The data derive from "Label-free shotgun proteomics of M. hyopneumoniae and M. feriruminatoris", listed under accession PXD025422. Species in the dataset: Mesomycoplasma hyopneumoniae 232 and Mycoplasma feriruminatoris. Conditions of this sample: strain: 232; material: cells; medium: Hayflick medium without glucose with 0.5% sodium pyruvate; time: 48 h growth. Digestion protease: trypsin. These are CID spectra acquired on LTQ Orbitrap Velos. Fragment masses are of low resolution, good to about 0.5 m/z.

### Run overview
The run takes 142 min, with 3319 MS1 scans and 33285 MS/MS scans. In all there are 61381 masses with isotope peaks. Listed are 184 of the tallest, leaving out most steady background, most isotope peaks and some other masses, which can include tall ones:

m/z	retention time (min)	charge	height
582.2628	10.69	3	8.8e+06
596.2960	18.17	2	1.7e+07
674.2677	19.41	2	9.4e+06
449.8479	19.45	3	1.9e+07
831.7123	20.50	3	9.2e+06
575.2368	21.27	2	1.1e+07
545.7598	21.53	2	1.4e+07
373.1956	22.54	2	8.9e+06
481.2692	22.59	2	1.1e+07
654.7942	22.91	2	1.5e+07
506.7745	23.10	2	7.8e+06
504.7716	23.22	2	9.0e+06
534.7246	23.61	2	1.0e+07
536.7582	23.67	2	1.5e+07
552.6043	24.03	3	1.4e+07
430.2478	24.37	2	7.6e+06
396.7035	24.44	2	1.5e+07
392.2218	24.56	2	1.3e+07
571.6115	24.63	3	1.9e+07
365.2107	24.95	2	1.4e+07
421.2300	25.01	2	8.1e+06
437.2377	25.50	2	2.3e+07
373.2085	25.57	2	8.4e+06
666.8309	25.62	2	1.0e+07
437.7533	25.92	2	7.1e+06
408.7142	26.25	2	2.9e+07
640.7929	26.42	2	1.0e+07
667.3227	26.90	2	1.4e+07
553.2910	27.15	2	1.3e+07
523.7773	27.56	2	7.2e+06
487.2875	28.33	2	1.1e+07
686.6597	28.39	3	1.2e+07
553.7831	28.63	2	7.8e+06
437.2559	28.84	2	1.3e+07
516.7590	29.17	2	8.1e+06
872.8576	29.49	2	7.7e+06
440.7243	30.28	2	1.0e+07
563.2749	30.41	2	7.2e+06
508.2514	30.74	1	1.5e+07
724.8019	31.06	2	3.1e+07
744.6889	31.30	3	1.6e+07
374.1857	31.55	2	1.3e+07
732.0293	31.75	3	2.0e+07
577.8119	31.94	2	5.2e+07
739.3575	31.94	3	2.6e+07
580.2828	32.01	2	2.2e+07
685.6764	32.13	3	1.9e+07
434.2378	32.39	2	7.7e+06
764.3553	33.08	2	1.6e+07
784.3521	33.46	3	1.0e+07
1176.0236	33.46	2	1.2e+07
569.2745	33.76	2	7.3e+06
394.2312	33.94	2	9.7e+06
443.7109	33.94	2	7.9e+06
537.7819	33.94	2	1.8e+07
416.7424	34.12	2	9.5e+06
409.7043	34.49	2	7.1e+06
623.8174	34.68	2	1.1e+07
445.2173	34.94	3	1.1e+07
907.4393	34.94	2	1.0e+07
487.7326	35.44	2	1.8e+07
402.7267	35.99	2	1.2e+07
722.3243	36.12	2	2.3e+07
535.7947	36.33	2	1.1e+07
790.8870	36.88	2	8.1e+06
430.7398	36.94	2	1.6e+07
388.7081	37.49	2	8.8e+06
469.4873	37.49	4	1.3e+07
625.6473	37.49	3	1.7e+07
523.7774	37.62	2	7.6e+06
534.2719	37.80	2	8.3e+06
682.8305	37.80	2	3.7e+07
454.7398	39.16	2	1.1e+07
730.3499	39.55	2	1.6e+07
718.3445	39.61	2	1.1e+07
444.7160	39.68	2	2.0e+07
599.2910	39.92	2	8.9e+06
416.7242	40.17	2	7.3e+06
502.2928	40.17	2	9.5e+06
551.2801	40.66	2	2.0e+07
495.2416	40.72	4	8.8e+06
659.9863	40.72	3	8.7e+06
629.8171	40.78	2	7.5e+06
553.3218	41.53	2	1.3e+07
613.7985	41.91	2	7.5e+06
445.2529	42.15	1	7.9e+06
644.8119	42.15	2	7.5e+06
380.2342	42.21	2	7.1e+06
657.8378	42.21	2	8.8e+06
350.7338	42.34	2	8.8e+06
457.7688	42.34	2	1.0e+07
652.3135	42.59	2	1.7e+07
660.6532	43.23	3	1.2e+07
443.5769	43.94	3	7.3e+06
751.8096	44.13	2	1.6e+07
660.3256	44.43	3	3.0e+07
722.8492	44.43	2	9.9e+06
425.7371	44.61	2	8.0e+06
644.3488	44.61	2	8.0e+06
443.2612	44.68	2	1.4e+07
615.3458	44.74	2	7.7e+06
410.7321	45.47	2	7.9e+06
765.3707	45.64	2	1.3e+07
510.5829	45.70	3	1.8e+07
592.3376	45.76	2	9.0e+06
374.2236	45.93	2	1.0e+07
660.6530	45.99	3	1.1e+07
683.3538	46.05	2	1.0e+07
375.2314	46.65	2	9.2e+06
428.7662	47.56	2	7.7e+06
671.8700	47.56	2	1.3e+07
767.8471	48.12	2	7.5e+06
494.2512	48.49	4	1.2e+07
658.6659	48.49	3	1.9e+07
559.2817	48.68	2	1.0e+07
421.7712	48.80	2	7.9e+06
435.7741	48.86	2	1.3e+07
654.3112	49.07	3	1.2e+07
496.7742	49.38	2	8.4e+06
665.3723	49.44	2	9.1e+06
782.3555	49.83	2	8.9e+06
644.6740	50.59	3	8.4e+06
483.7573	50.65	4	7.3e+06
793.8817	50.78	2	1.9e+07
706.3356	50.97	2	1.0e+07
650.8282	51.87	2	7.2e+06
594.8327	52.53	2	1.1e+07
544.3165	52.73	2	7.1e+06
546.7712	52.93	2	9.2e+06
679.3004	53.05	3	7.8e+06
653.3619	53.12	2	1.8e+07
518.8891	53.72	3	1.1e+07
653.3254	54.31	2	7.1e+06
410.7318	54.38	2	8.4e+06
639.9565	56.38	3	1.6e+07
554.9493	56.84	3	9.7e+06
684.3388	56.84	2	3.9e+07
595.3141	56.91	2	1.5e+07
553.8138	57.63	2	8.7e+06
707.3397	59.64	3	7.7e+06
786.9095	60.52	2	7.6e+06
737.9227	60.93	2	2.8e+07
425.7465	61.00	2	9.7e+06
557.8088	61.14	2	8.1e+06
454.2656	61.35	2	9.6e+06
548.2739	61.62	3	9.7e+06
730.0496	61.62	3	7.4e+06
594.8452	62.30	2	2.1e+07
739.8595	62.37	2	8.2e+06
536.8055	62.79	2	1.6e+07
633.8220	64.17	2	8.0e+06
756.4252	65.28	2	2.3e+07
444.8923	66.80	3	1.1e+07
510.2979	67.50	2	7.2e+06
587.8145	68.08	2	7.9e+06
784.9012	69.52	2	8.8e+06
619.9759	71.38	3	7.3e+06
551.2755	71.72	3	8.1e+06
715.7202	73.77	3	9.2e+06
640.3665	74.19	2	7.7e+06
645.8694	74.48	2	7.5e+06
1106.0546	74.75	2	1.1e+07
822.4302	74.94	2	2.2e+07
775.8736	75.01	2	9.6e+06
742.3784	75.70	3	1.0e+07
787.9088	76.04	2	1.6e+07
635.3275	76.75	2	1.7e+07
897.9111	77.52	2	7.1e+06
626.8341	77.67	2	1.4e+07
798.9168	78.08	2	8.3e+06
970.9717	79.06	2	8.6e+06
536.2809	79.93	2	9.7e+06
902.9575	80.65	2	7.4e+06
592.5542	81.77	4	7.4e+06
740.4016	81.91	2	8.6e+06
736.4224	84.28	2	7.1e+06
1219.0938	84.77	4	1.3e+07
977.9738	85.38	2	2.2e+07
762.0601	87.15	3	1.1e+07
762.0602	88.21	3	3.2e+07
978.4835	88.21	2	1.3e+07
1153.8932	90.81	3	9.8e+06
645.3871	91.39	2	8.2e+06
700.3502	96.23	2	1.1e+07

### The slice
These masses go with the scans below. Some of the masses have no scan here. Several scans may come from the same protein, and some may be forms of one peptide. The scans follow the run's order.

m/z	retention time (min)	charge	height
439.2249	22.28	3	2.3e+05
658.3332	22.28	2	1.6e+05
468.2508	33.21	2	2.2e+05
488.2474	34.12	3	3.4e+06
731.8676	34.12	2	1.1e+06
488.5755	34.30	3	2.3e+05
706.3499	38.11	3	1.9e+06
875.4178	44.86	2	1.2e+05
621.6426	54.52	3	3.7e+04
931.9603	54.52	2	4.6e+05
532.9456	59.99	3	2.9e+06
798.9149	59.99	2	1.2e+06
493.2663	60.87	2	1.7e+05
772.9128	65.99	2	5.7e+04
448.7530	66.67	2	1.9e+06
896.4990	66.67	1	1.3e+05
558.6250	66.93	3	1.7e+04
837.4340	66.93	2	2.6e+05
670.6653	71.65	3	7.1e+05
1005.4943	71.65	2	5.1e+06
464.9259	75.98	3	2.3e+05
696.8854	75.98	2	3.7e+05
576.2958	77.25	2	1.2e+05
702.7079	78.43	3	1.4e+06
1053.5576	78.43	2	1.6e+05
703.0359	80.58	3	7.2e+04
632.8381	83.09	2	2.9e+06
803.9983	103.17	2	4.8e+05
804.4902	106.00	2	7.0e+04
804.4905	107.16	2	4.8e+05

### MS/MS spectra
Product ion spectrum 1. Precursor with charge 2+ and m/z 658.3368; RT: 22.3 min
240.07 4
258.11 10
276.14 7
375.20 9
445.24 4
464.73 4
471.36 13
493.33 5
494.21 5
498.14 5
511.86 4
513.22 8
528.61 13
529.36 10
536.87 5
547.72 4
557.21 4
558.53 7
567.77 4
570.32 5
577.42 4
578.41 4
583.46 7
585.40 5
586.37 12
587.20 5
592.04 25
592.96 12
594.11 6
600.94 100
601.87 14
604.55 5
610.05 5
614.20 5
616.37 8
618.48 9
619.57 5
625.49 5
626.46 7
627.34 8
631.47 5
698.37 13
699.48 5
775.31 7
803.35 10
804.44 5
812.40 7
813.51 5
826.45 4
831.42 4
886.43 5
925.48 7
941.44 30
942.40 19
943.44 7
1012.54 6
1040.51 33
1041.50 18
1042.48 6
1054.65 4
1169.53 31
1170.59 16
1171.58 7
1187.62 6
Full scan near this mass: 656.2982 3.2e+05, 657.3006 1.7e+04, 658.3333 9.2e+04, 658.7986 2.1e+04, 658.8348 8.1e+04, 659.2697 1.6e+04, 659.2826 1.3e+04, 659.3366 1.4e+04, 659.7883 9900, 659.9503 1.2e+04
Peptide matches:
* DQLRGQNEVEK - very strong, 99%
Ions assigned:
ion	m/z
y2	276.14
y3	375.20
y5	618.48
y7	803.35
y9²⁺	536.87
y10²⁺	600.94
b4	513.22
b5	570.32
b6	698.37
b7	812.40
b8	941.44
b9	1040.51
b10	1169.53
y2-H2O	258.11
y9-H2O	1054.65
y10-H2O²⁺	592.04
a9	1012.54
b8²⁺ or y8-H2O²⁺	471.36
b6 iso1	699.48
y7 iso1	804.44
b8 iso1	942.40
b9 iso1	1041.50
b10 iso1	1170.59

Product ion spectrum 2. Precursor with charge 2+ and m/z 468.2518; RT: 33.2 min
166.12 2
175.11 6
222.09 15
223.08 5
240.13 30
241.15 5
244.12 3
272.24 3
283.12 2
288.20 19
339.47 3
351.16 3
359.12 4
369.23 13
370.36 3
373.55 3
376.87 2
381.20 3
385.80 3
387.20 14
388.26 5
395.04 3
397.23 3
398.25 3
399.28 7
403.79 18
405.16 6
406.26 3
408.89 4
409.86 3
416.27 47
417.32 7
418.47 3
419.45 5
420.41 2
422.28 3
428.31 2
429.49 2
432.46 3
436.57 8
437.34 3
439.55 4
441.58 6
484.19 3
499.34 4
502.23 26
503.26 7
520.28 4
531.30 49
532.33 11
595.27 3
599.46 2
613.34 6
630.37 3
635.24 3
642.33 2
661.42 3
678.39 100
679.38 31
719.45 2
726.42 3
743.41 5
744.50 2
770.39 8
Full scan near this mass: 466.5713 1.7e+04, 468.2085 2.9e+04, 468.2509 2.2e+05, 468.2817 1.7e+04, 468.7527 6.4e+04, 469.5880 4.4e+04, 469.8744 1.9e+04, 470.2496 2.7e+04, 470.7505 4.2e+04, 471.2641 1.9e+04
Peptide matches:
* EKFDQLR - very strong, 98%
Ions assigned:
ion	m/z
y1	175.11
y2	288.20
y3	416.27
y4	531.30
y5	678.39
y6²⁺	403.79
b3	405.16
b4	520.28
y3-NH3	399.28
b2-H2O	240.13
b3-H2O	387.20
b4-H2O	502.23
b5-H2O	630.37
b6-H2O	743.41
y3 iso1	417.32
y4 iso1	532.33
y5 iso1	679.38
b6-H2O iso1	744.50

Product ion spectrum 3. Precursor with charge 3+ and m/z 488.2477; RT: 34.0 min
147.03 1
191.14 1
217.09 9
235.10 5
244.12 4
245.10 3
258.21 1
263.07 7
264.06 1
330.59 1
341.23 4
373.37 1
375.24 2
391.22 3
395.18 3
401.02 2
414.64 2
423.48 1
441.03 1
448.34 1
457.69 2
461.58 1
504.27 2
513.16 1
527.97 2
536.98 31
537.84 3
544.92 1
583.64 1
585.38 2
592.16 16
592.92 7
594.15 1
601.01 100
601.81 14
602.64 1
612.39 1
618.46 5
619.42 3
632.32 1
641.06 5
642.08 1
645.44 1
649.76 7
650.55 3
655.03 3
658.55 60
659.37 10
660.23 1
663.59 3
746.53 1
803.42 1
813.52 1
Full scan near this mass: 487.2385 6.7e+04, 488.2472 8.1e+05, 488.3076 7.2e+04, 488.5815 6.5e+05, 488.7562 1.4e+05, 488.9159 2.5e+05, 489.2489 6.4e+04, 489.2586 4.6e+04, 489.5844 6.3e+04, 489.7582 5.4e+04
Compared with scan 1, the neutral mass is about 147.06 Da heavier. Recurring here: that scan's y5, y9²⁺ and y10²⁺.
Peptide matches:
* FDQLRGQNEVEK - very strong, 99%
Ions assigned:
ion	m/z
y5	618.46
y9²⁺	536.98
y10²⁺	601.01
y11²⁺	658.55
b2	263.07
b3	391.22
y9-H2O²⁺	527.97
a2	235.10
y10-H2O²⁺ or y10-NH3²⁺	592.16
y5 iso1	619.42

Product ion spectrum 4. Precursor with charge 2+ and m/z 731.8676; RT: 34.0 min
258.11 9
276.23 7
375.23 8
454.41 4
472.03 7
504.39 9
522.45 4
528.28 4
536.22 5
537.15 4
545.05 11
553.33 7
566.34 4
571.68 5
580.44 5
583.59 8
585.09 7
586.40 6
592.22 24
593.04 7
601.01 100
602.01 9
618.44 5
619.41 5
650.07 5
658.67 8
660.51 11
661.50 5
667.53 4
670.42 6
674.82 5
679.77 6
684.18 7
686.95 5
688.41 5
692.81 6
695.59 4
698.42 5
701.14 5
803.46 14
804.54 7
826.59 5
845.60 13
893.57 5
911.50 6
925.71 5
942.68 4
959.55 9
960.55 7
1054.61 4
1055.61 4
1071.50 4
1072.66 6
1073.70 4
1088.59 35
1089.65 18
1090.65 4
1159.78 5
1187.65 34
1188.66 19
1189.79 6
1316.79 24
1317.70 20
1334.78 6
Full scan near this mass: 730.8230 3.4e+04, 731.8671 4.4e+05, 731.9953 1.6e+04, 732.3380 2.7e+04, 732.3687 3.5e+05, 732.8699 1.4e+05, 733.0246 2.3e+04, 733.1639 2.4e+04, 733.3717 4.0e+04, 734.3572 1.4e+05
Against scan 1, this peptide measures about 147.06 Da heavier. The peaks in common include scan 1's y2, y3, y5, y7 and y10²⁺. Shifted by that mass: that scan's b4 to 660.51 (b5 here), b6 to 845.60 (b7 here), b8 to 1088.59 (b9 here), b9 to 1187.65 (b10 here), b10 to 1316.79 (b11 here).
Peptide matches:
* FDQLRGQNEVEK - very strong, 99%
Ions assigned:
ion	m/z
y2	276.23
y3	375.23
y5	618.44
y7	803.46
y9	1072.66
y10²⁺	601.01
b5	660.51
b7	845.60
b9	1088.59
b9²⁺	545.05
b10	1187.65
b11	1316.79
y9-H2O	1054.61
b9-NH3	1071.50
y4 or b4	504.39
y8 or b8	959.55
b5 iso1	661.50
y7 iso1	804.54
y9 iso1	1073.70
b9 iso1	1089.65
b10 iso1	1188.66
b11 iso1	1317.70

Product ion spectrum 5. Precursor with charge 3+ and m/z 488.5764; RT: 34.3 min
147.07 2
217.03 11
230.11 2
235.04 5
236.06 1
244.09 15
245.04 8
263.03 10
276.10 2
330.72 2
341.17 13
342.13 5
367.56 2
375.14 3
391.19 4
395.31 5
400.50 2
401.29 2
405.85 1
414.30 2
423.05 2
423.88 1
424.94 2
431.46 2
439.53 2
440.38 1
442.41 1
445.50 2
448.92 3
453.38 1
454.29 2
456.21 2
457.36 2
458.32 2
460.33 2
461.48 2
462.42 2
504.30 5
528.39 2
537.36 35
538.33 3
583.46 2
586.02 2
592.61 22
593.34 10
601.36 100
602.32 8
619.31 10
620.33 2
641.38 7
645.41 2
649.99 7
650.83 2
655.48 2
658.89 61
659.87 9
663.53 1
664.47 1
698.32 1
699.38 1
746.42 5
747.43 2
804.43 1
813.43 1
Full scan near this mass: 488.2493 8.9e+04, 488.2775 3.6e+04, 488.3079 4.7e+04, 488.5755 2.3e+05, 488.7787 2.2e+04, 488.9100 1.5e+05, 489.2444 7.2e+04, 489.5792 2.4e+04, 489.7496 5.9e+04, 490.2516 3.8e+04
Compared with scan 3, the neutral mass is about 0.99 Da heavier. Recurring here: scan 3's b2, b3, y9²⁺, y10²⁺ and y11²⁺.
Peptide matches:
* FDQLRGQN(deam)EVEK - very strong, 98%
Ions assigned:
ion	m/z
y3	375.14
y5	619.31
y9²⁺	537.36
y10²⁺	601.36
y11²⁺	658.89
b2	263.03
b3	391.19
b5²⁺	330.72
y10-H2O²⁺	592.61
b7-H2O²⁺	414.30
a2	235.04
y5 iso1	620.33

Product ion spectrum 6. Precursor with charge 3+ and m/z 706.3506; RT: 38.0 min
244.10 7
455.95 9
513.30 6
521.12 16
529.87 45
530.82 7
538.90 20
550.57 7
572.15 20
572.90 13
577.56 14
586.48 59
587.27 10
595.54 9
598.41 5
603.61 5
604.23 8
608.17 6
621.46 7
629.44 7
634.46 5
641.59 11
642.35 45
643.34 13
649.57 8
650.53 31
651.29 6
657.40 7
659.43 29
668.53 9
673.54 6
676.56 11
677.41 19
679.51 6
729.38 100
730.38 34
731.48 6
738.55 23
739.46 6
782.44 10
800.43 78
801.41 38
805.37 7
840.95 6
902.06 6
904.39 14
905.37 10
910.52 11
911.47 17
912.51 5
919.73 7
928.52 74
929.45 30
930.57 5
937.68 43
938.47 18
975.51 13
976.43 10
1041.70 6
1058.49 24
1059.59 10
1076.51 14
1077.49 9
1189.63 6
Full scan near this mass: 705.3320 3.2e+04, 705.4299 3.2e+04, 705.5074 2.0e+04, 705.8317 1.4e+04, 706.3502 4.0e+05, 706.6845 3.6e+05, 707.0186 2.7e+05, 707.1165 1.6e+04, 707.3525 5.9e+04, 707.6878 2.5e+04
Peptide matches:
* SSDSAKNN(deam)VATIQASPETAPK - weak, 45%
* SSDSAKN(deam)NVATIQASPETAPK - weak, 40%
The fragments leave the site open.
Ions assigned under the best match:
ion	m/z
y2	244.10
y6	642.35
y7	729.38
y8	800.43
y9	928.52
y10	1041.70
y10²⁺	521.12
y11²⁺	572.15
y20³⁺	677.41
b8	805.37
b9	904.39
b10	975.51
b11	1076.51
b11²⁺	538.90
b12	1189.63
b12²⁺	595.54
b13²⁺	659.43
b15²⁺	738.55
b18²⁺	902.06
b19²⁺	937.68
y8-H2O	782.44
y9-H2O	910.52
y9-NH3	911.47
y12-H2O²⁺	598.41
b11-H2O	1058.49
b11-H2O²⁺	529.87
b12-H2O²⁺	586.48
b13-H2O²⁺	650.53
y6 iso1	643.34
y7 iso1	730.38
y8 iso1	801.41
b9 iso1	905.37
y9-NH3 iso1	912.51
y9 iso1	929.45
b10 iso1	976.43
b11-H2O iso1	1059.59
b11 iso1	1077.49

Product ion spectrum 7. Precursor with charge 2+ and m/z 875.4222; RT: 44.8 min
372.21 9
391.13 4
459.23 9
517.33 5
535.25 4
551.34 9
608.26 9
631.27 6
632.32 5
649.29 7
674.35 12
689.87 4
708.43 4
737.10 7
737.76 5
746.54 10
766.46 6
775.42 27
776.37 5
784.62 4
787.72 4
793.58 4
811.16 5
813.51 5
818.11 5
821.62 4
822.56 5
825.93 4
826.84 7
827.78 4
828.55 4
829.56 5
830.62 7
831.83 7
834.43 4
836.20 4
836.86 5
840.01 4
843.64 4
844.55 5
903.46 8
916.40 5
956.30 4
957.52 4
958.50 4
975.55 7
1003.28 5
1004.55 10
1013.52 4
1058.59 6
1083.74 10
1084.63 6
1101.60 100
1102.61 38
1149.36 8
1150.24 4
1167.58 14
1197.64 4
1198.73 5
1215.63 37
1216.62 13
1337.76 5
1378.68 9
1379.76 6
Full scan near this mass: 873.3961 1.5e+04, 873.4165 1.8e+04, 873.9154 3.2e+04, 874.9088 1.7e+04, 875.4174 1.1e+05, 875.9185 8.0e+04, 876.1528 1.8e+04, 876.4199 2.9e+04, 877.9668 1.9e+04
Peptide matches:
* EELYNPTQTSQSPQK - very strong, 99%
Ions assigned:
ion	m/z
y4	459.23
y6	674.35
y7	775.42
y8	903.46
y9	1004.55
y10	1101.60
y10²⁺	551.34
y11	1215.63
y11²⁺	608.26
b4	535.25
b5	649.29
b8	975.55
y11-H2O	1197.64
b4-H2O	517.33
b5-H2O	631.27
b8-H2O	957.52
b8-NH3	958.50
b9-H2O	1058.59
b3 or y3	372.21
y13²⁺ or b6	746.54
y12 or b12	1378.68
y7 iso1	776.37
y10 iso1	1102.61
y11 iso1	1216.62

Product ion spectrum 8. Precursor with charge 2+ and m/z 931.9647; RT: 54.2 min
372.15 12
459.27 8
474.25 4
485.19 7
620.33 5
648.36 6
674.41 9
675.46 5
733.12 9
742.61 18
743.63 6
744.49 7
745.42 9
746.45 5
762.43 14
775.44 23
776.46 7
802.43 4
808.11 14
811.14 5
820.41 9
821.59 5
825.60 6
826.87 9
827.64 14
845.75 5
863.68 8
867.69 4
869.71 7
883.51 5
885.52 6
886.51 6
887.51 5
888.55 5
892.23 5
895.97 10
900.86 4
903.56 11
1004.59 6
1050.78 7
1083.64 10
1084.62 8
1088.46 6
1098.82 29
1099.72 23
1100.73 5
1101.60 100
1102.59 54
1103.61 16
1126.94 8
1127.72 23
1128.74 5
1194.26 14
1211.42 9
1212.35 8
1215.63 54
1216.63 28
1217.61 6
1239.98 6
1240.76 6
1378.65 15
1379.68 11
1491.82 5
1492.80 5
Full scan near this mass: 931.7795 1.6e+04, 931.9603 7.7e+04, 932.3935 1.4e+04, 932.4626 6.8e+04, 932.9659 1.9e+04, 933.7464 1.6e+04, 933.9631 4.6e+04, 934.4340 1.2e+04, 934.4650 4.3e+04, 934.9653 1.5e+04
Against scan 7, the neutral mass is about 113.09 Da heavier. Recurring here: that scan's y4, y6, y7, y8, y9, y10 and y11. Moved by the same mass: scan 7's b4 to 648.36 (b5 here), b5 to 762.43 (b6 here), b8 to 1088.46 (b9 here).
Peptide matches:
* LEELYNPTQTSQSPQK - very strong, 99%
Ions assigned:
ion	m/z
y4	459.27
y6	674.41
y7	775.44
y8	903.56
y9	1004.59
y10	1101.60
y11	1215.63
y12	1378.65
y14²⁺	811.14
b4	485.19
b5	648.36
b6	762.43
b9	1088.46
y8-H2O	885.52
y8-NH3	886.51
y10-H2O	1083.64
b6-H2O	744.49
b6-NH3	745.42
a5	620.33
b3 or y3	372.15
y6 iso1	675.46
y7 iso1	776.46
y10 iso1	1102.59
y11 iso1	1216.63
y12 iso1	1379.68

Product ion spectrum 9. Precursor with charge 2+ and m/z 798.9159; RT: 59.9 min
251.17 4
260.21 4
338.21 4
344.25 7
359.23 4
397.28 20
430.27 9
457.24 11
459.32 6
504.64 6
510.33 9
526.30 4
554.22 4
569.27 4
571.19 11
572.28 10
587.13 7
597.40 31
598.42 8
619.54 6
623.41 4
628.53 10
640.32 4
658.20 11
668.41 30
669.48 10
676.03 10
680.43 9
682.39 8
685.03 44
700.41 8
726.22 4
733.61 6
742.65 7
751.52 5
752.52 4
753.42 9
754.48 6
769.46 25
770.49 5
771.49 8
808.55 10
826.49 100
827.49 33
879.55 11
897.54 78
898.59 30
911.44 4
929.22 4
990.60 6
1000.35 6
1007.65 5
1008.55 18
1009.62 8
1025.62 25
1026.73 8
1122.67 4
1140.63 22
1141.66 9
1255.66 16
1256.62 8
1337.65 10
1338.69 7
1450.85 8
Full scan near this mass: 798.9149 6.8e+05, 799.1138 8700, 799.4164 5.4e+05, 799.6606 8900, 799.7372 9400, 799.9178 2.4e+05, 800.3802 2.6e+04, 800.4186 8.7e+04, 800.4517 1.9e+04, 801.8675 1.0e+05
Peptide matches:
* LDIDDQAGTASIHLK - very strong, 99%
Ions assigned:
ion	m/z
y2	260.21
y3	397.28
y4	510.33
y5	597.40
y6	668.41
y7	769.46
y8	826.49
y9	897.54
y10	1025.62
y11	1140.63
y12	1255.66
y12²⁺	628.53
y13²⁺	685.03
b4	457.24
b5	572.28
b6	700.41
b7	771.49
b10	1000.35
b13	1337.65
b14	1450.85
y7-H2O	751.52
y8-H2O	808.55
y9-H2O	879.55
y10-H2O	1007.65
y10-NH3	1008.55
y11-H2O	1122.67
y13-H2O²⁺	676.03
b5-H2O	554.22
b6-H2O	682.39
b7-H2O	753.42
b9-H2O	911.44
y5 iso1	598.42
y6 iso1	669.48
y7 iso1	770.49
y8 iso1	827.49
y9 iso1	898.59
y10-NH3 iso1	1009.62
y10 iso1	1026.73
y11 iso1	1141.66
y12 iso1	1256.62
b13 iso1	1338.69

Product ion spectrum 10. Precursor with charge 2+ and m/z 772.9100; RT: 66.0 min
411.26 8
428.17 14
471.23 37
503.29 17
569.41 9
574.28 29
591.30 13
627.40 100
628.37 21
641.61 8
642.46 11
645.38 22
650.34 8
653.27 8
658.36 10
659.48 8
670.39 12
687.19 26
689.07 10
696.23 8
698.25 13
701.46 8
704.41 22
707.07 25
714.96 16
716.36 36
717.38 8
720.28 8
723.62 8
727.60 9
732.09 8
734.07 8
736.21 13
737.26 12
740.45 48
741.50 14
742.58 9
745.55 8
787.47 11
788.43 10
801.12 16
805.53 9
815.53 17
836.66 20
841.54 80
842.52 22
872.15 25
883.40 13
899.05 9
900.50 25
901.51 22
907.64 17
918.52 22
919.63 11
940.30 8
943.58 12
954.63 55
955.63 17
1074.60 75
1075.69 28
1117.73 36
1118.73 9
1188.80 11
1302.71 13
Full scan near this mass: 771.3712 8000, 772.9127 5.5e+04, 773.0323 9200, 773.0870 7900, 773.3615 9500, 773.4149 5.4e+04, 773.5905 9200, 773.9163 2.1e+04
Peptide matches:
* NQNAYLTIRPQIN - very strong, 99%
Ions assigned:
ion	m/z
y4	471.23
y5	627.40
y6	740.45
y7	841.54
y8	954.63
y9	1117.73
y10	1188.80
y11	1302.71
y12²⁺	716.36
b4	428.17
b5	591.30
b6	704.41
b7	805.53
b8	918.52
b9	1074.60
b4-NH3	411.26
b5-NH3	574.28
b7-H2O	787.47
b8-H2O	900.50
b12²⁺ or y12-H2O²⁺	707.07
y5 iso1	628.37
y6 iso1	741.50
y7 iso1	842.52
b8 iso1	919.63
y8 iso1	955.63
b9 iso1	1075.69
y9 iso1	1118.73

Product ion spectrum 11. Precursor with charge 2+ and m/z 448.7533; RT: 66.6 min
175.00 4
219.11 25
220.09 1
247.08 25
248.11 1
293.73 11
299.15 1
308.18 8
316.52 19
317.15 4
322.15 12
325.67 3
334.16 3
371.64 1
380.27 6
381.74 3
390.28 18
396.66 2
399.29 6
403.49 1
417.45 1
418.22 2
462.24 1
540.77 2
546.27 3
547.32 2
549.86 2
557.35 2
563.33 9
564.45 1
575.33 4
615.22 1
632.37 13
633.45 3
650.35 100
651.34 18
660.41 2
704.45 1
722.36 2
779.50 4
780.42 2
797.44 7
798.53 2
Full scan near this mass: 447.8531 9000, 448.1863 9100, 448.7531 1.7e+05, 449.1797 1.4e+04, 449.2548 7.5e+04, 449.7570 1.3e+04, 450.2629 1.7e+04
Peptide matches:
* VFSQIFR - very strong, 99%
Ions assigned:
ion	m/z
y1	175.00
y2	322.15
y4	563.33
y5	650.35
y5²⁺	325.67
y6	797.44
y6²⁺	399.29
b2	247.08
b3	334.16
b4	462.24
b5	575.33
y4-NH3	546.27
y5-H2O	632.37
y6-H2O	779.50
y6-H2O²⁺	390.28
a2	219.11
y4 iso1	564.45
y5-H2O iso1	633.45
y5 iso1	651.34
y6 iso1	798.53

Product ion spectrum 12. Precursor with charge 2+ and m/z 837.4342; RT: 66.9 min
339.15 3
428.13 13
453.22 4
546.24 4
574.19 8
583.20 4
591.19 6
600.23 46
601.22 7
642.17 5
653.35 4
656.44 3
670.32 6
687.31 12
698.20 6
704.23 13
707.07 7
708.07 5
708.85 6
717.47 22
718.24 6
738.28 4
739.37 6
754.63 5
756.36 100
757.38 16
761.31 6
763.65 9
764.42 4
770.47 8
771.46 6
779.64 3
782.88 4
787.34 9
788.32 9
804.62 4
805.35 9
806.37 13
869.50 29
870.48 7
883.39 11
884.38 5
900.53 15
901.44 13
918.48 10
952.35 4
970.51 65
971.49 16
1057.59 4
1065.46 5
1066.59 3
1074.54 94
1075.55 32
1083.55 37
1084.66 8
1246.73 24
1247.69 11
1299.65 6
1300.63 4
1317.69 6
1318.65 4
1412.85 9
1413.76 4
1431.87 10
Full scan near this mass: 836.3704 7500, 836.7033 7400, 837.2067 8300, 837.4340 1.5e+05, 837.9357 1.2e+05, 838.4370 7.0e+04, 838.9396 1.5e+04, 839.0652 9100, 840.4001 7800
Relative to scan 10, the neutral mass is about 129.05 Da heavier. Shared peaks include that scan's b4, b5, b6, b7, b8 and b9. Moved by the same mass: that scan's y4 to 600.23 (y5 here), y5 to 756.36 (y6 here), y6 to 869.50 (y7 here), y7 to 970.51 (y8 here), y8 to 1083.55 (y9 here).
Peptide matches:
* NQNAYLTIRPQINE - very strong, 99%
Ions assigned:
ion	m/z
y5	600.23
y6	756.36
y7	869.50
y8	970.51
y9	1083.55
y10	1246.73
y11	1317.69
y12	1431.87
b4	428.13
b5	591.19
b6	704.23
b7	805.35
b8	918.48
b9	1074.54
b12	1412.85
y5-NH3	583.20
y6-H2O	738.28
y6-NH3	739.37
b3-H2O	339.15
b5-NH3	574.19
b6-NH3	687.31
b7-H2O	787.34
b7-NH3	788.32
b8-H2O	900.53
b9-NH3	1057.59
y5 iso1	601.22
y6 iso1	757.38
y7 iso1	870.48
y8 iso1	971.49
b9 iso1	1075.55
y9 iso1	1084.66
y10 iso1	1247.69
y11 iso1	1318.65

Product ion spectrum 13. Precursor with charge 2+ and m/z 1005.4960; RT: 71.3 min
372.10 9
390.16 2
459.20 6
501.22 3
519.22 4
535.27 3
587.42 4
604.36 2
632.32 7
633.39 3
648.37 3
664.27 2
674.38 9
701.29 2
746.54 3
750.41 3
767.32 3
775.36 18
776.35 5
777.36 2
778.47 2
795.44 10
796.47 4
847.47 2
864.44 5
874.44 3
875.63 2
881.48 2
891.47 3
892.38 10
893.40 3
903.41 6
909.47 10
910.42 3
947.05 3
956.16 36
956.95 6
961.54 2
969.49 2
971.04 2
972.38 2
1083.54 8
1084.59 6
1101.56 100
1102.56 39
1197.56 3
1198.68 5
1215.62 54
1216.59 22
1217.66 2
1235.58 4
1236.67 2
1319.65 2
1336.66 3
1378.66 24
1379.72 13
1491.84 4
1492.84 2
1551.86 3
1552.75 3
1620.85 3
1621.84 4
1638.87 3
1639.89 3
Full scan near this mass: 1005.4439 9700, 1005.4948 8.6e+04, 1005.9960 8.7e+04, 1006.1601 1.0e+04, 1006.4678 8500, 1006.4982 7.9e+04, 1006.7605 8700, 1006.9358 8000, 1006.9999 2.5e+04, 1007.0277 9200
Compared with scan 8, this peptide measures about 147.06 Da heavier. Shared peaks include scan 8's y4, y6, y7, y8, y10, y11 and y12. Shifted by that mass: scan 8's b4 to 632.32 (b5 here), b5 to 795.44 (b6 here), b6 to 909.47 (b7 here), b9 to 1235.58 (b10 here).
Peptide matches:
* FLEELYNPTQTSQSPQK - very strong, 99%
Ions assigned:
ion	m/z
y4	459.20
y5	587.42
y6	674.38
y7	775.36
y8	903.41
y10	1101.56
y11	1215.62
y12	1378.66
y13	1491.84
y13²⁺	746.54
b3	390.16
b4	519.22
b5	632.32
b6	795.44
b7	909.47
b10	1235.58
b11	1336.66
b13	1551.86
b14	1638.87
y10-H2O	1083.54
y11-H2O	1197.56
b4-H2O	501.22
b7-H2O	891.47
b7-NH3	892.38
b11-NH3	1319.65
b14-NH3	1621.84
a5	604.36
a6	767.32
a7	881.48
b3-H2O or y3	372.10
b5 iso1	633.39
y7 iso1	776.35
b6 iso1	796.47
b7-NH3 iso1	893.40
b7 iso1	910.42
y10 iso1	1102.56
y11 iso1	1216.59
b10 iso1	1236.67
y12 iso1	1379.72
y13 iso1	1492.84
b13 iso1	1552.75
b14 iso1	1639.89

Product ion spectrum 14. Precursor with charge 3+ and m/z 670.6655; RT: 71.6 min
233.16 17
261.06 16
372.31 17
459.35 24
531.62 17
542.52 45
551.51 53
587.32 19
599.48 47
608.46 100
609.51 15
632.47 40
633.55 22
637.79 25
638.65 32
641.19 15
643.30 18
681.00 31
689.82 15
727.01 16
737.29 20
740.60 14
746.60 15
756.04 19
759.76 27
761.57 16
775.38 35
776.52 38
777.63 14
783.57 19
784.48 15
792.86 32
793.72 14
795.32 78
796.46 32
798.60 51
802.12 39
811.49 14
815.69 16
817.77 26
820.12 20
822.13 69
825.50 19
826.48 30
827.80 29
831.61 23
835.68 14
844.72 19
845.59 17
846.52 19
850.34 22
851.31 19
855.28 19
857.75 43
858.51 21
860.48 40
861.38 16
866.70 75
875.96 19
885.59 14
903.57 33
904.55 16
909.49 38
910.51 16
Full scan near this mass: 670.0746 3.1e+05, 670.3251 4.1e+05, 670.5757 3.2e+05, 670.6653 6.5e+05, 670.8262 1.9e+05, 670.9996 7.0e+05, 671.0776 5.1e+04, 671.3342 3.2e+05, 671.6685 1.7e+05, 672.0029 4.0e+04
The same neutral mass as scan 13, in a different charge state and at about the same time. The peaks in common include that scan's b5, b6, b7, y4, y5, y7, y8 and y13²⁺.
Peptide matches:
* FLEELYNPTQTSQSPQK - very strong, 99%
Ions assigned:
ion	m/z
y3	372.31
y4	459.35
y5	587.32
y7	775.38
y8	903.57
y10²⁺	551.51
y11²⁺	608.46
y12²⁺	689.82
y13²⁺	746.60
b2	261.06
b5	632.47
b6	795.32
b7	909.49
b13²⁺	776.52
b14²⁺	820.12
a2	233.16
b5 iso1	633.55
b6 iso1	796.46
y8 iso1	904.55
b7 iso1	910.51

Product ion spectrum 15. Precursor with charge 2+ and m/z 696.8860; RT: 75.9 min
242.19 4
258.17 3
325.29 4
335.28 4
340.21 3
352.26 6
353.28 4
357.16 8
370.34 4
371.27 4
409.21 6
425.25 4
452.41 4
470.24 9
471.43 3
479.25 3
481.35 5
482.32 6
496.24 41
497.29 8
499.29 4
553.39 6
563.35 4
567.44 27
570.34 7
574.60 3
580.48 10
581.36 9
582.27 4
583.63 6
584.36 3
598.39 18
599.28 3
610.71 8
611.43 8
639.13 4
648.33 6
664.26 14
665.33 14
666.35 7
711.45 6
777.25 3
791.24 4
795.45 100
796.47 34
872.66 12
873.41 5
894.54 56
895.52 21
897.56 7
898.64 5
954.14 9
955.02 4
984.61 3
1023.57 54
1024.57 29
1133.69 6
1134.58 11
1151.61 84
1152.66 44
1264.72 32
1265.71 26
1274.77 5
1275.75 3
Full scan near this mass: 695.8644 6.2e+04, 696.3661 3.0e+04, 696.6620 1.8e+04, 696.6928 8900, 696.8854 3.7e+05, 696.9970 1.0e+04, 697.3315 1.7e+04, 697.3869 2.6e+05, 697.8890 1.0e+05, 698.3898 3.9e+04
Peptide matches:
* KIQEVIWSFSR - very strong, 99%
Ions assigned:
ion	m/z
y3	409.21
y4	496.24
y6	795.45
y7	894.54
y8	1023.57
y9	1151.61
y10	1264.72
b2	242.19
b3	370.34
b4	499.29
b5	598.39
b6	711.45
b7	897.56
b8	984.61
y4-NH3	479.25
y5-H2O	664.26
y9-H2O	1133.69
y9-NH3	1134.58
y9-H2O²⁺	567.44
b3-H2O	352.26
b4-H2O	481.35
b4-NH3	482.32
b5-H2O	580.48
y4 iso1	497.29
b5 iso1	599.28
y6 iso1	796.47
y7 iso1	895.52
b7 iso1	898.64
y8 iso1	1024.57
y9 iso1	1152.66
y10 iso1	1265.71

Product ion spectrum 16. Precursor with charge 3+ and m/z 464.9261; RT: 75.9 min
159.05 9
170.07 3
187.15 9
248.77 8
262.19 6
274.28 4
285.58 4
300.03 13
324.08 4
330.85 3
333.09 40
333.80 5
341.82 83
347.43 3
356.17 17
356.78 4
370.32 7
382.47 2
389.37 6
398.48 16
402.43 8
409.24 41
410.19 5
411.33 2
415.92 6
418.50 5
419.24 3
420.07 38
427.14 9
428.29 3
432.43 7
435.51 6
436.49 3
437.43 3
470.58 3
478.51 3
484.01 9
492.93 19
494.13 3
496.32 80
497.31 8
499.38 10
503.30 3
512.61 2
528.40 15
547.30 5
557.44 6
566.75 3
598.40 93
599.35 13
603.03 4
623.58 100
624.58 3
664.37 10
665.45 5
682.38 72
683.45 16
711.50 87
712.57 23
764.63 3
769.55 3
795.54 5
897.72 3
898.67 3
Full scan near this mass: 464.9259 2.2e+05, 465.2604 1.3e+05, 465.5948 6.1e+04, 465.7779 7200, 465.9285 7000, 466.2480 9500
The same neutral mass as scan 15, in a different charge state and at about the same time. Recurring here: scan 15's b3, b4, b5, b6, y3, y4 and y6.
Peptide matches:
* KIQEVIWSFSR - very strong, 99%
Ions assigned:
ion	m/z
y2	262.19
y3	409.24
y4	496.32
y4²⁺	248.77
y5	682.38
y5²⁺	341.82
y6	795.54
y6²⁺	398.48
b3	370.32
b4	499.38
b5	598.40
b5²⁺	300.03
b6	711.50
b6²⁺	356.17
b8²⁺	492.93
y5-H2O	664.37
b8-H2O²⁺	484.01
immonium W	159.05
y3 iso1	410.19
y4 iso1	497.31
b5 iso1	599.35
y5-H2O iso1	665.45
y5 iso1	683.45
b6 iso1	712.57

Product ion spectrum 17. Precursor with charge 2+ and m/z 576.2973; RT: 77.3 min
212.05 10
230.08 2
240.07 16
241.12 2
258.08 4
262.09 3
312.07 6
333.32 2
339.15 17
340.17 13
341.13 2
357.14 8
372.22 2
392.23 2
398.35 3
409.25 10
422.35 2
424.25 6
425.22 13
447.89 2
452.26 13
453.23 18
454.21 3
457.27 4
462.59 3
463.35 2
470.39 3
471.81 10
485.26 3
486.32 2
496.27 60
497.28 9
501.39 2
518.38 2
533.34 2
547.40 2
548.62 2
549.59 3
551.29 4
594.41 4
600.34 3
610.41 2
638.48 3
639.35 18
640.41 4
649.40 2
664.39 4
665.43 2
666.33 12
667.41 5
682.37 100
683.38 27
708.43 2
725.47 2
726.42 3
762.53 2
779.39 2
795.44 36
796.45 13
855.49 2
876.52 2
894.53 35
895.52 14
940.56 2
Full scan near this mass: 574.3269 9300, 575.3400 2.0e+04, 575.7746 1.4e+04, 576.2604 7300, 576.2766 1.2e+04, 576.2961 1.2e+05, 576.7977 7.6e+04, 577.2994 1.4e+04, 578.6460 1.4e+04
Relative to scan 16, this peptide measures about 241.18 Da lighter. Shared peaks include that scan's y2, y3, y4, y5, y6 and y6²⁺. Moved by the same mass: that scan's b4 to 258.08 (b2 here), b5 to 357.14 (b3 here), b6 to 470.39 (b4 here).
Peptide matches:
* QEVIWSFSR - very strong, 99%
Ions assigned:
ion	m/z
y2	262.09
y3	409.25
y4	496.27
y5	682.37
y6	795.44
y6²⁺	398.35
y7	894.53
b2	258.08
b3	357.14
b4	470.39
y3-NH3	392.23
y5-H2O	664.39
y7-H2O	876.52
b2-H2O	240.07
b3-H2O	339.15
b4-H2O	452.26
b4-NH3	453.23
b5-H2O	638.48
b5-NH3	639.35
b6-NH3	726.42
b4-NH3 iso1	454.21
y4 iso1	497.28
b5-NH3 iso1	640.41
y5-H2O iso1	665.43
y5 iso1	683.38
y6 iso1	796.45
y7 iso1	895.52

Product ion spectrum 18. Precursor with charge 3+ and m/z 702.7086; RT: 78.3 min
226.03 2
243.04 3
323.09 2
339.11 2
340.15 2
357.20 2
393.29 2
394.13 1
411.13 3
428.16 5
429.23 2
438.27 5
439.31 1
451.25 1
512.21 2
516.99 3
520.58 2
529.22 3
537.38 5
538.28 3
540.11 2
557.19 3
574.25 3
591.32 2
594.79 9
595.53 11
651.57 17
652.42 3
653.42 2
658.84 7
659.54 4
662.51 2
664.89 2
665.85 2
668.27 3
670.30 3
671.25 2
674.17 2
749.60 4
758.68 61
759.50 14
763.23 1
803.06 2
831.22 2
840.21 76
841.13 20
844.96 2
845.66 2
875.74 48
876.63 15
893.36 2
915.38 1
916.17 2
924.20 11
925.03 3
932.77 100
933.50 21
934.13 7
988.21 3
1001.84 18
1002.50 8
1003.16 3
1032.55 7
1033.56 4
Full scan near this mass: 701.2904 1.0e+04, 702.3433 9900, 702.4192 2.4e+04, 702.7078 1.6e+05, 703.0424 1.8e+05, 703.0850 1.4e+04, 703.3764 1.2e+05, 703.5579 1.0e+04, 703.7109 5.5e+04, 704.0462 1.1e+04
Relative to scan 12, this peptide measures about 432.25 Da heavier. Recurring here: that scan's b4 and b5. Moved by the same mass: that scan's y5 to 1032.55 (y8 here).
Peptide matches:
* NQNAYLTIRPQINEYLR - very strong, 99%
Ions assigned:
ion	m/z
y8	1032.55
y8²⁺	516.99
y9²⁺	594.79
y10²⁺	651.57
y12²⁺	758.68
y13²⁺	840.21
y14²⁺	875.74
y15²⁺	932.77
b2	243.04
b3	357.20
b4	428.16
b5	591.32
b3-NH3	340.15
b4-NH3	411.13
b5-NH3	574.25
b4 iso1	429.23
y8 iso1	1033.56

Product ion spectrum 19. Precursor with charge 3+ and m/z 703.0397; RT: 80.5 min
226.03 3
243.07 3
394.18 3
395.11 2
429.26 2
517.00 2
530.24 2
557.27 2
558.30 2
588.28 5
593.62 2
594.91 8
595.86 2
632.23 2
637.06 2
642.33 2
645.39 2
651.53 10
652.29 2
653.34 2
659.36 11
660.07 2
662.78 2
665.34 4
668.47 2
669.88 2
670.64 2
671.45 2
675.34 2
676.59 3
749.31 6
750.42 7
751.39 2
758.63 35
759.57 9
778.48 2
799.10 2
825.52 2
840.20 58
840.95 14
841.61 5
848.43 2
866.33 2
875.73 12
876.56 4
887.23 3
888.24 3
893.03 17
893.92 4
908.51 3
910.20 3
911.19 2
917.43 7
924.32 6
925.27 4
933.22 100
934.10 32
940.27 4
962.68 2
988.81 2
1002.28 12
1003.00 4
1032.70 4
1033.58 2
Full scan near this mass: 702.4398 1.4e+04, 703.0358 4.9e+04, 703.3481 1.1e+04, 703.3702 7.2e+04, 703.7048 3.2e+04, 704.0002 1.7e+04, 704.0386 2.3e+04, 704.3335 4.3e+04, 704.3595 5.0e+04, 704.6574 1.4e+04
Compared with scan 18, the neutral mass is about 0.99 Da heavier. The peaks in common include scan 18's b2, y8, y9²⁺, y10²⁺, y12²⁺, y13²⁺, y14²⁺ and y15²⁺.
Peptide matches:
* NQN(deam)AYLTIRPQINEYLR - strong, 90%
Ions assigned:
ion	m/z
y8	1032.70
y9²⁺	594.91
y10²⁺	651.53
y12²⁺	758.63
y13²⁺	840.20
y14²⁺	875.73
y15²⁺	933.22
b2	243.07
y7-H2O	917.43
y16-H2O³⁺ or y16-NH3³⁺	659.36
y8 iso1	1033.58

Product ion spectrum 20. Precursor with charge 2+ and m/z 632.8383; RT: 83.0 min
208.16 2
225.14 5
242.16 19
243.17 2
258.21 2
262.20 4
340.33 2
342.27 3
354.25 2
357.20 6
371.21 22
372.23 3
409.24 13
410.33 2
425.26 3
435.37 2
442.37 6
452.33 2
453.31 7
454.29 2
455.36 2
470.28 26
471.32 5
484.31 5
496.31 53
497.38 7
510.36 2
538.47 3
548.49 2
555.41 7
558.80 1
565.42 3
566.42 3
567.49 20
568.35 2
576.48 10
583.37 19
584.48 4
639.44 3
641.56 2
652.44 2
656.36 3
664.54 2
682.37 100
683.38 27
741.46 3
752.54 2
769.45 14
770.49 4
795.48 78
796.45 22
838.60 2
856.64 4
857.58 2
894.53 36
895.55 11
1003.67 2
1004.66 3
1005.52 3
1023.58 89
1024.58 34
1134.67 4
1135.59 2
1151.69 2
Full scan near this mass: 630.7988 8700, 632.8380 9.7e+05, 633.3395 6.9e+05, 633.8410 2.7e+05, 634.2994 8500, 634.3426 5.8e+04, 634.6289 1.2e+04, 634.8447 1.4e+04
Against scan 17, this peptide measures about 113.08 Da heavier. The peaks in common include that scan's y2, y3, y4, y5, y6 and y7. Shifted by that mass: scan 17's b2 to 371.21 (b3 here), b3 to 470.28 (b4 here), b4 to 583.37 (b5 here).
Peptide matches:
* IQEVIWSFSR - very strong, 99%
Ions assigned:
ion	m/z
y2	262.20
y3	409.24
y4	496.31
y5	682.37
y6	795.48
y7	894.53
y8	1023.58
y9	1151.69
y9²⁺	576.48
b2	242.16
b3	371.21
b4	470.28
b5	583.37
b6	769.45
y8-H2O	1005.52
y9-NH3	1134.67
y9-H2O²⁺	567.49
b2-NH3	225.14
b4-H2O	452.33
b4-NH3	453.31
b5-H2O	565.42
a4	442.37
a5	555.41
a6	741.46
b3 iso1	372.23
y3 iso1	410.33
b4-NH3 iso1	454.29
b4 iso1	471.32
y4 iso1	497.38
b5 iso1	584.48
y5 iso1	683.38
b6 iso1	770.49
y6 iso1	796.45
y7 iso1	895.55
y8 iso1	1024.58
y9-NH3 iso1	1135.59

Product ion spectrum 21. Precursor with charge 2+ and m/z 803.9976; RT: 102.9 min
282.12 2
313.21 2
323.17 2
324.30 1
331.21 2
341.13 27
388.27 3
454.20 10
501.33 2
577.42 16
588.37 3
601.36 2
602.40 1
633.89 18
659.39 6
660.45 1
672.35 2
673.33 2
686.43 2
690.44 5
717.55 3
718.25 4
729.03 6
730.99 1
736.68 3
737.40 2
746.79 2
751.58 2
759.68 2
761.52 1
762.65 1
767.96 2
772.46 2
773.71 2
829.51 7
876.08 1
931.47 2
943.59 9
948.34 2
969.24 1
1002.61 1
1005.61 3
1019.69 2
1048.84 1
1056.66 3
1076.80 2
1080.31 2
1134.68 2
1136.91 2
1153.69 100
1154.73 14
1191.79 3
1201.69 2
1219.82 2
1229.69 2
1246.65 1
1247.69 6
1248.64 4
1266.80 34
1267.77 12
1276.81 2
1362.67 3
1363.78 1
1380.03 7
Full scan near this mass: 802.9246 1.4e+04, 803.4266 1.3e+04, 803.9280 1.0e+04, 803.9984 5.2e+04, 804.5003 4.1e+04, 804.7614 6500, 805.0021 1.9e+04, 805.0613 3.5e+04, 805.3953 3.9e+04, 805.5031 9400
Peptide matches:
* NLILPINGLASIGAIK - very strong, 99%
Ions assigned:
ion	m/z
y3	331.21
y4	388.27
y5	501.33
y6	588.37
y7	659.39
y8	772.46
y9	829.51
y10	943.59
y11	1056.66
y12	1153.69
y12²⁺	577.42
y13	1266.80
y13²⁺	633.89
y14²⁺	690.44
b3	341.13
b4	454.20
b10	1019.69
b12	1219.82
b13	1276.81
b3-H2O	323.17
b9-NH3	931.47
a12	1191.79
y7 iso1	660.45
y12 iso1	1154.73
y13 iso1	1267.77

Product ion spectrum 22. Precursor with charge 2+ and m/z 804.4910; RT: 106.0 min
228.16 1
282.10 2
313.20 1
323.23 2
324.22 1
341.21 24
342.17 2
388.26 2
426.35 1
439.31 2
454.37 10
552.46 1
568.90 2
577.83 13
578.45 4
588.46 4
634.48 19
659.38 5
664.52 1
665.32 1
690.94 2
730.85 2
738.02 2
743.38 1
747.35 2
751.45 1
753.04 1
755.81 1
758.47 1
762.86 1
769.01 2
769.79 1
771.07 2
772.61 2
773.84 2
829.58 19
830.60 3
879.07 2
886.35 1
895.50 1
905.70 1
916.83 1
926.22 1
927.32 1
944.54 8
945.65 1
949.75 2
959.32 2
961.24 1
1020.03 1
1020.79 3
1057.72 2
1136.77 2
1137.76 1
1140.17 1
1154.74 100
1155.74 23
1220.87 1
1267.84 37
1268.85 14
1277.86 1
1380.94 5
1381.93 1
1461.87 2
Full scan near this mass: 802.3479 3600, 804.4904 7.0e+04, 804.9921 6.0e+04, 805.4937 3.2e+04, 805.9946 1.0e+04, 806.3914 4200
Relative to scan 21, this peptide measures about 0.99 Da heavier. Recurring here: scan 21's b3, b4, y4, y6, y7, y8, y9 and y12²⁺.
Peptide matches:
* NLILPIN(deam)GLASIGAIK - very strong, 98%
Ions assigned:
ion	m/z
y4	388.26
y6	588.46
y7	659.38
y8	772.61
y9	829.58
y10	944.54
y11	1057.72
y12	1154.74
y12²⁺	577.83
y13	1267.84
y13²⁺	634.48
y14	1380.94
b3	341.21
b4	454.37
b9	949.75
b10	1020.79
b15	1461.87
b3-H2O	323.23
y9 iso1	830.60
y10 iso1	945.65
y12 iso1	1155.74
y13 iso1	1268.85
y14 iso1	1381.93

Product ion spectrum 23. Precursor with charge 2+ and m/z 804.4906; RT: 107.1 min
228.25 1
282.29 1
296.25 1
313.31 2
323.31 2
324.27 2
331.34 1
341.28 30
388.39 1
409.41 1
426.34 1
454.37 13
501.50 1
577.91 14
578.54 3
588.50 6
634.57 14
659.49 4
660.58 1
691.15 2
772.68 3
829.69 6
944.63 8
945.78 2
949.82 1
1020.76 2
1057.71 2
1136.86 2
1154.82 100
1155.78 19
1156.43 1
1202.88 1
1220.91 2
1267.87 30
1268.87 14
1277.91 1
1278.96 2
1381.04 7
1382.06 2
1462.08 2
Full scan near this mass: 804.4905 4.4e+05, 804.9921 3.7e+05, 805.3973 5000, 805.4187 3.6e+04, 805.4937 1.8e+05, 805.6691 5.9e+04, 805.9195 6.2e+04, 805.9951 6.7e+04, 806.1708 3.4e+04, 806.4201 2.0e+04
The same precursor as scan 22. The peaks in common include that scan's y9, y10, y11, y12, y12²⁺, y13, y13²⁺ and y14.
Peptide matches:
* NLILPIN(deam)GLASIGAIK - very strong, 99%
Ions assigned:
ion	m/z
y3	331.34
y4	388.39
y5	501.50
y6	588.50
y7	659.49
y8	772.68
y9	829.69
y10	944.63
y11	1057.71
y12	1154.82
y12²⁺	577.91
y13	1267.87
y13²⁺	634.57
y14	1381.04
b2	228.25
b3	341.28
b4	454.37
b10	1020.76
b13	1277.91
b3-H2O	323.31
b3-NH3	324.27
b12-H2O	1202.88
y7 iso1	660.58
y10 iso1	945.78
y12 iso1	1155.78
y13 iso1	1268.87
y14 iso1	1382.06

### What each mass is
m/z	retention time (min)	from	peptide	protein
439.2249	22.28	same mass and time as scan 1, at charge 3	DQLRGQNEVEK	p110
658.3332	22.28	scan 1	DQLRGQNEVEK	p110
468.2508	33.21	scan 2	EKFDQLR	p110
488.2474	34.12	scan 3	FDQLRGQNEVEK	p110
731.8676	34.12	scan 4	FDQLRGQNEVEK	p110
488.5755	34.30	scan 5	FDQLRGQN(deam)EVEK	p110
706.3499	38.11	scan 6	SSDSAKNN(deam)VATIQASPETAPK (site uncertain)	p110
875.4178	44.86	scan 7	EELYNPTQTSQSPQK	p110
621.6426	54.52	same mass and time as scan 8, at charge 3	LEELYNPTQTSQSPQK	p110
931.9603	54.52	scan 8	LEELYNPTQTSQSPQK	p110
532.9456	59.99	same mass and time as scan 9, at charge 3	LDIDDQAGTASIHLK	p110
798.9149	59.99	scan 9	LDIDDQAGTASIHLK	p110
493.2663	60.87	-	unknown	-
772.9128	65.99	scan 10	NQNAYLTIRPQIN	p110
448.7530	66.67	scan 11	VFSQIFR	p110
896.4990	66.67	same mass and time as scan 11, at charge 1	VFSQIFR	p110
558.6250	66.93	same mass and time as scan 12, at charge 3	NQNAYLTIRPQINE	p110
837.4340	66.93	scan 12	NQNAYLTIRPQINE	p110
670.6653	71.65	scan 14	FLEELYNPTQTSQSPQK	p110
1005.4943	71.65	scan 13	FLEELYNPTQTSQSPQK	p110
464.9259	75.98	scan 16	KIQEVIWSFSR	p110
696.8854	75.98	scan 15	KIQEVIWSFSR	p110
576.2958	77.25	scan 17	QEVIWSFSR	p110
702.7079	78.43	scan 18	NQNAYLTIRPQINEYLR	p110
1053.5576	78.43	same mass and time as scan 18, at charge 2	NQNAYLTIRPQINEYLR	p110
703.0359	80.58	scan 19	NQN(deam)AYLTIRPQINEYLR	p110
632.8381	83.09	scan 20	IQEVIWSFSR	p110
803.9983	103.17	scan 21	NLILPINGLASIGAIK	p110
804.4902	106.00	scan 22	NLILPIN(deam)GLASIGAIK	p110
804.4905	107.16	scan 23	NLILPIN(deam)GLASIGAIK	p110

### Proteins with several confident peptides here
- Scans 1, 2, 3, 4, 5, 6, 7, 8, 9, 10, 11, 12, 13, 14, 15, 16, 17, 18, 19, 20, 21, 22 and 23: 16 peptides of P110 membrane protein (p110, Q600G1, Mesomycoplasma hyopneumoniae). These scans cover residues 385-399, 409-424, 427-450, 456-497 and 500-520 of its 1410 residues.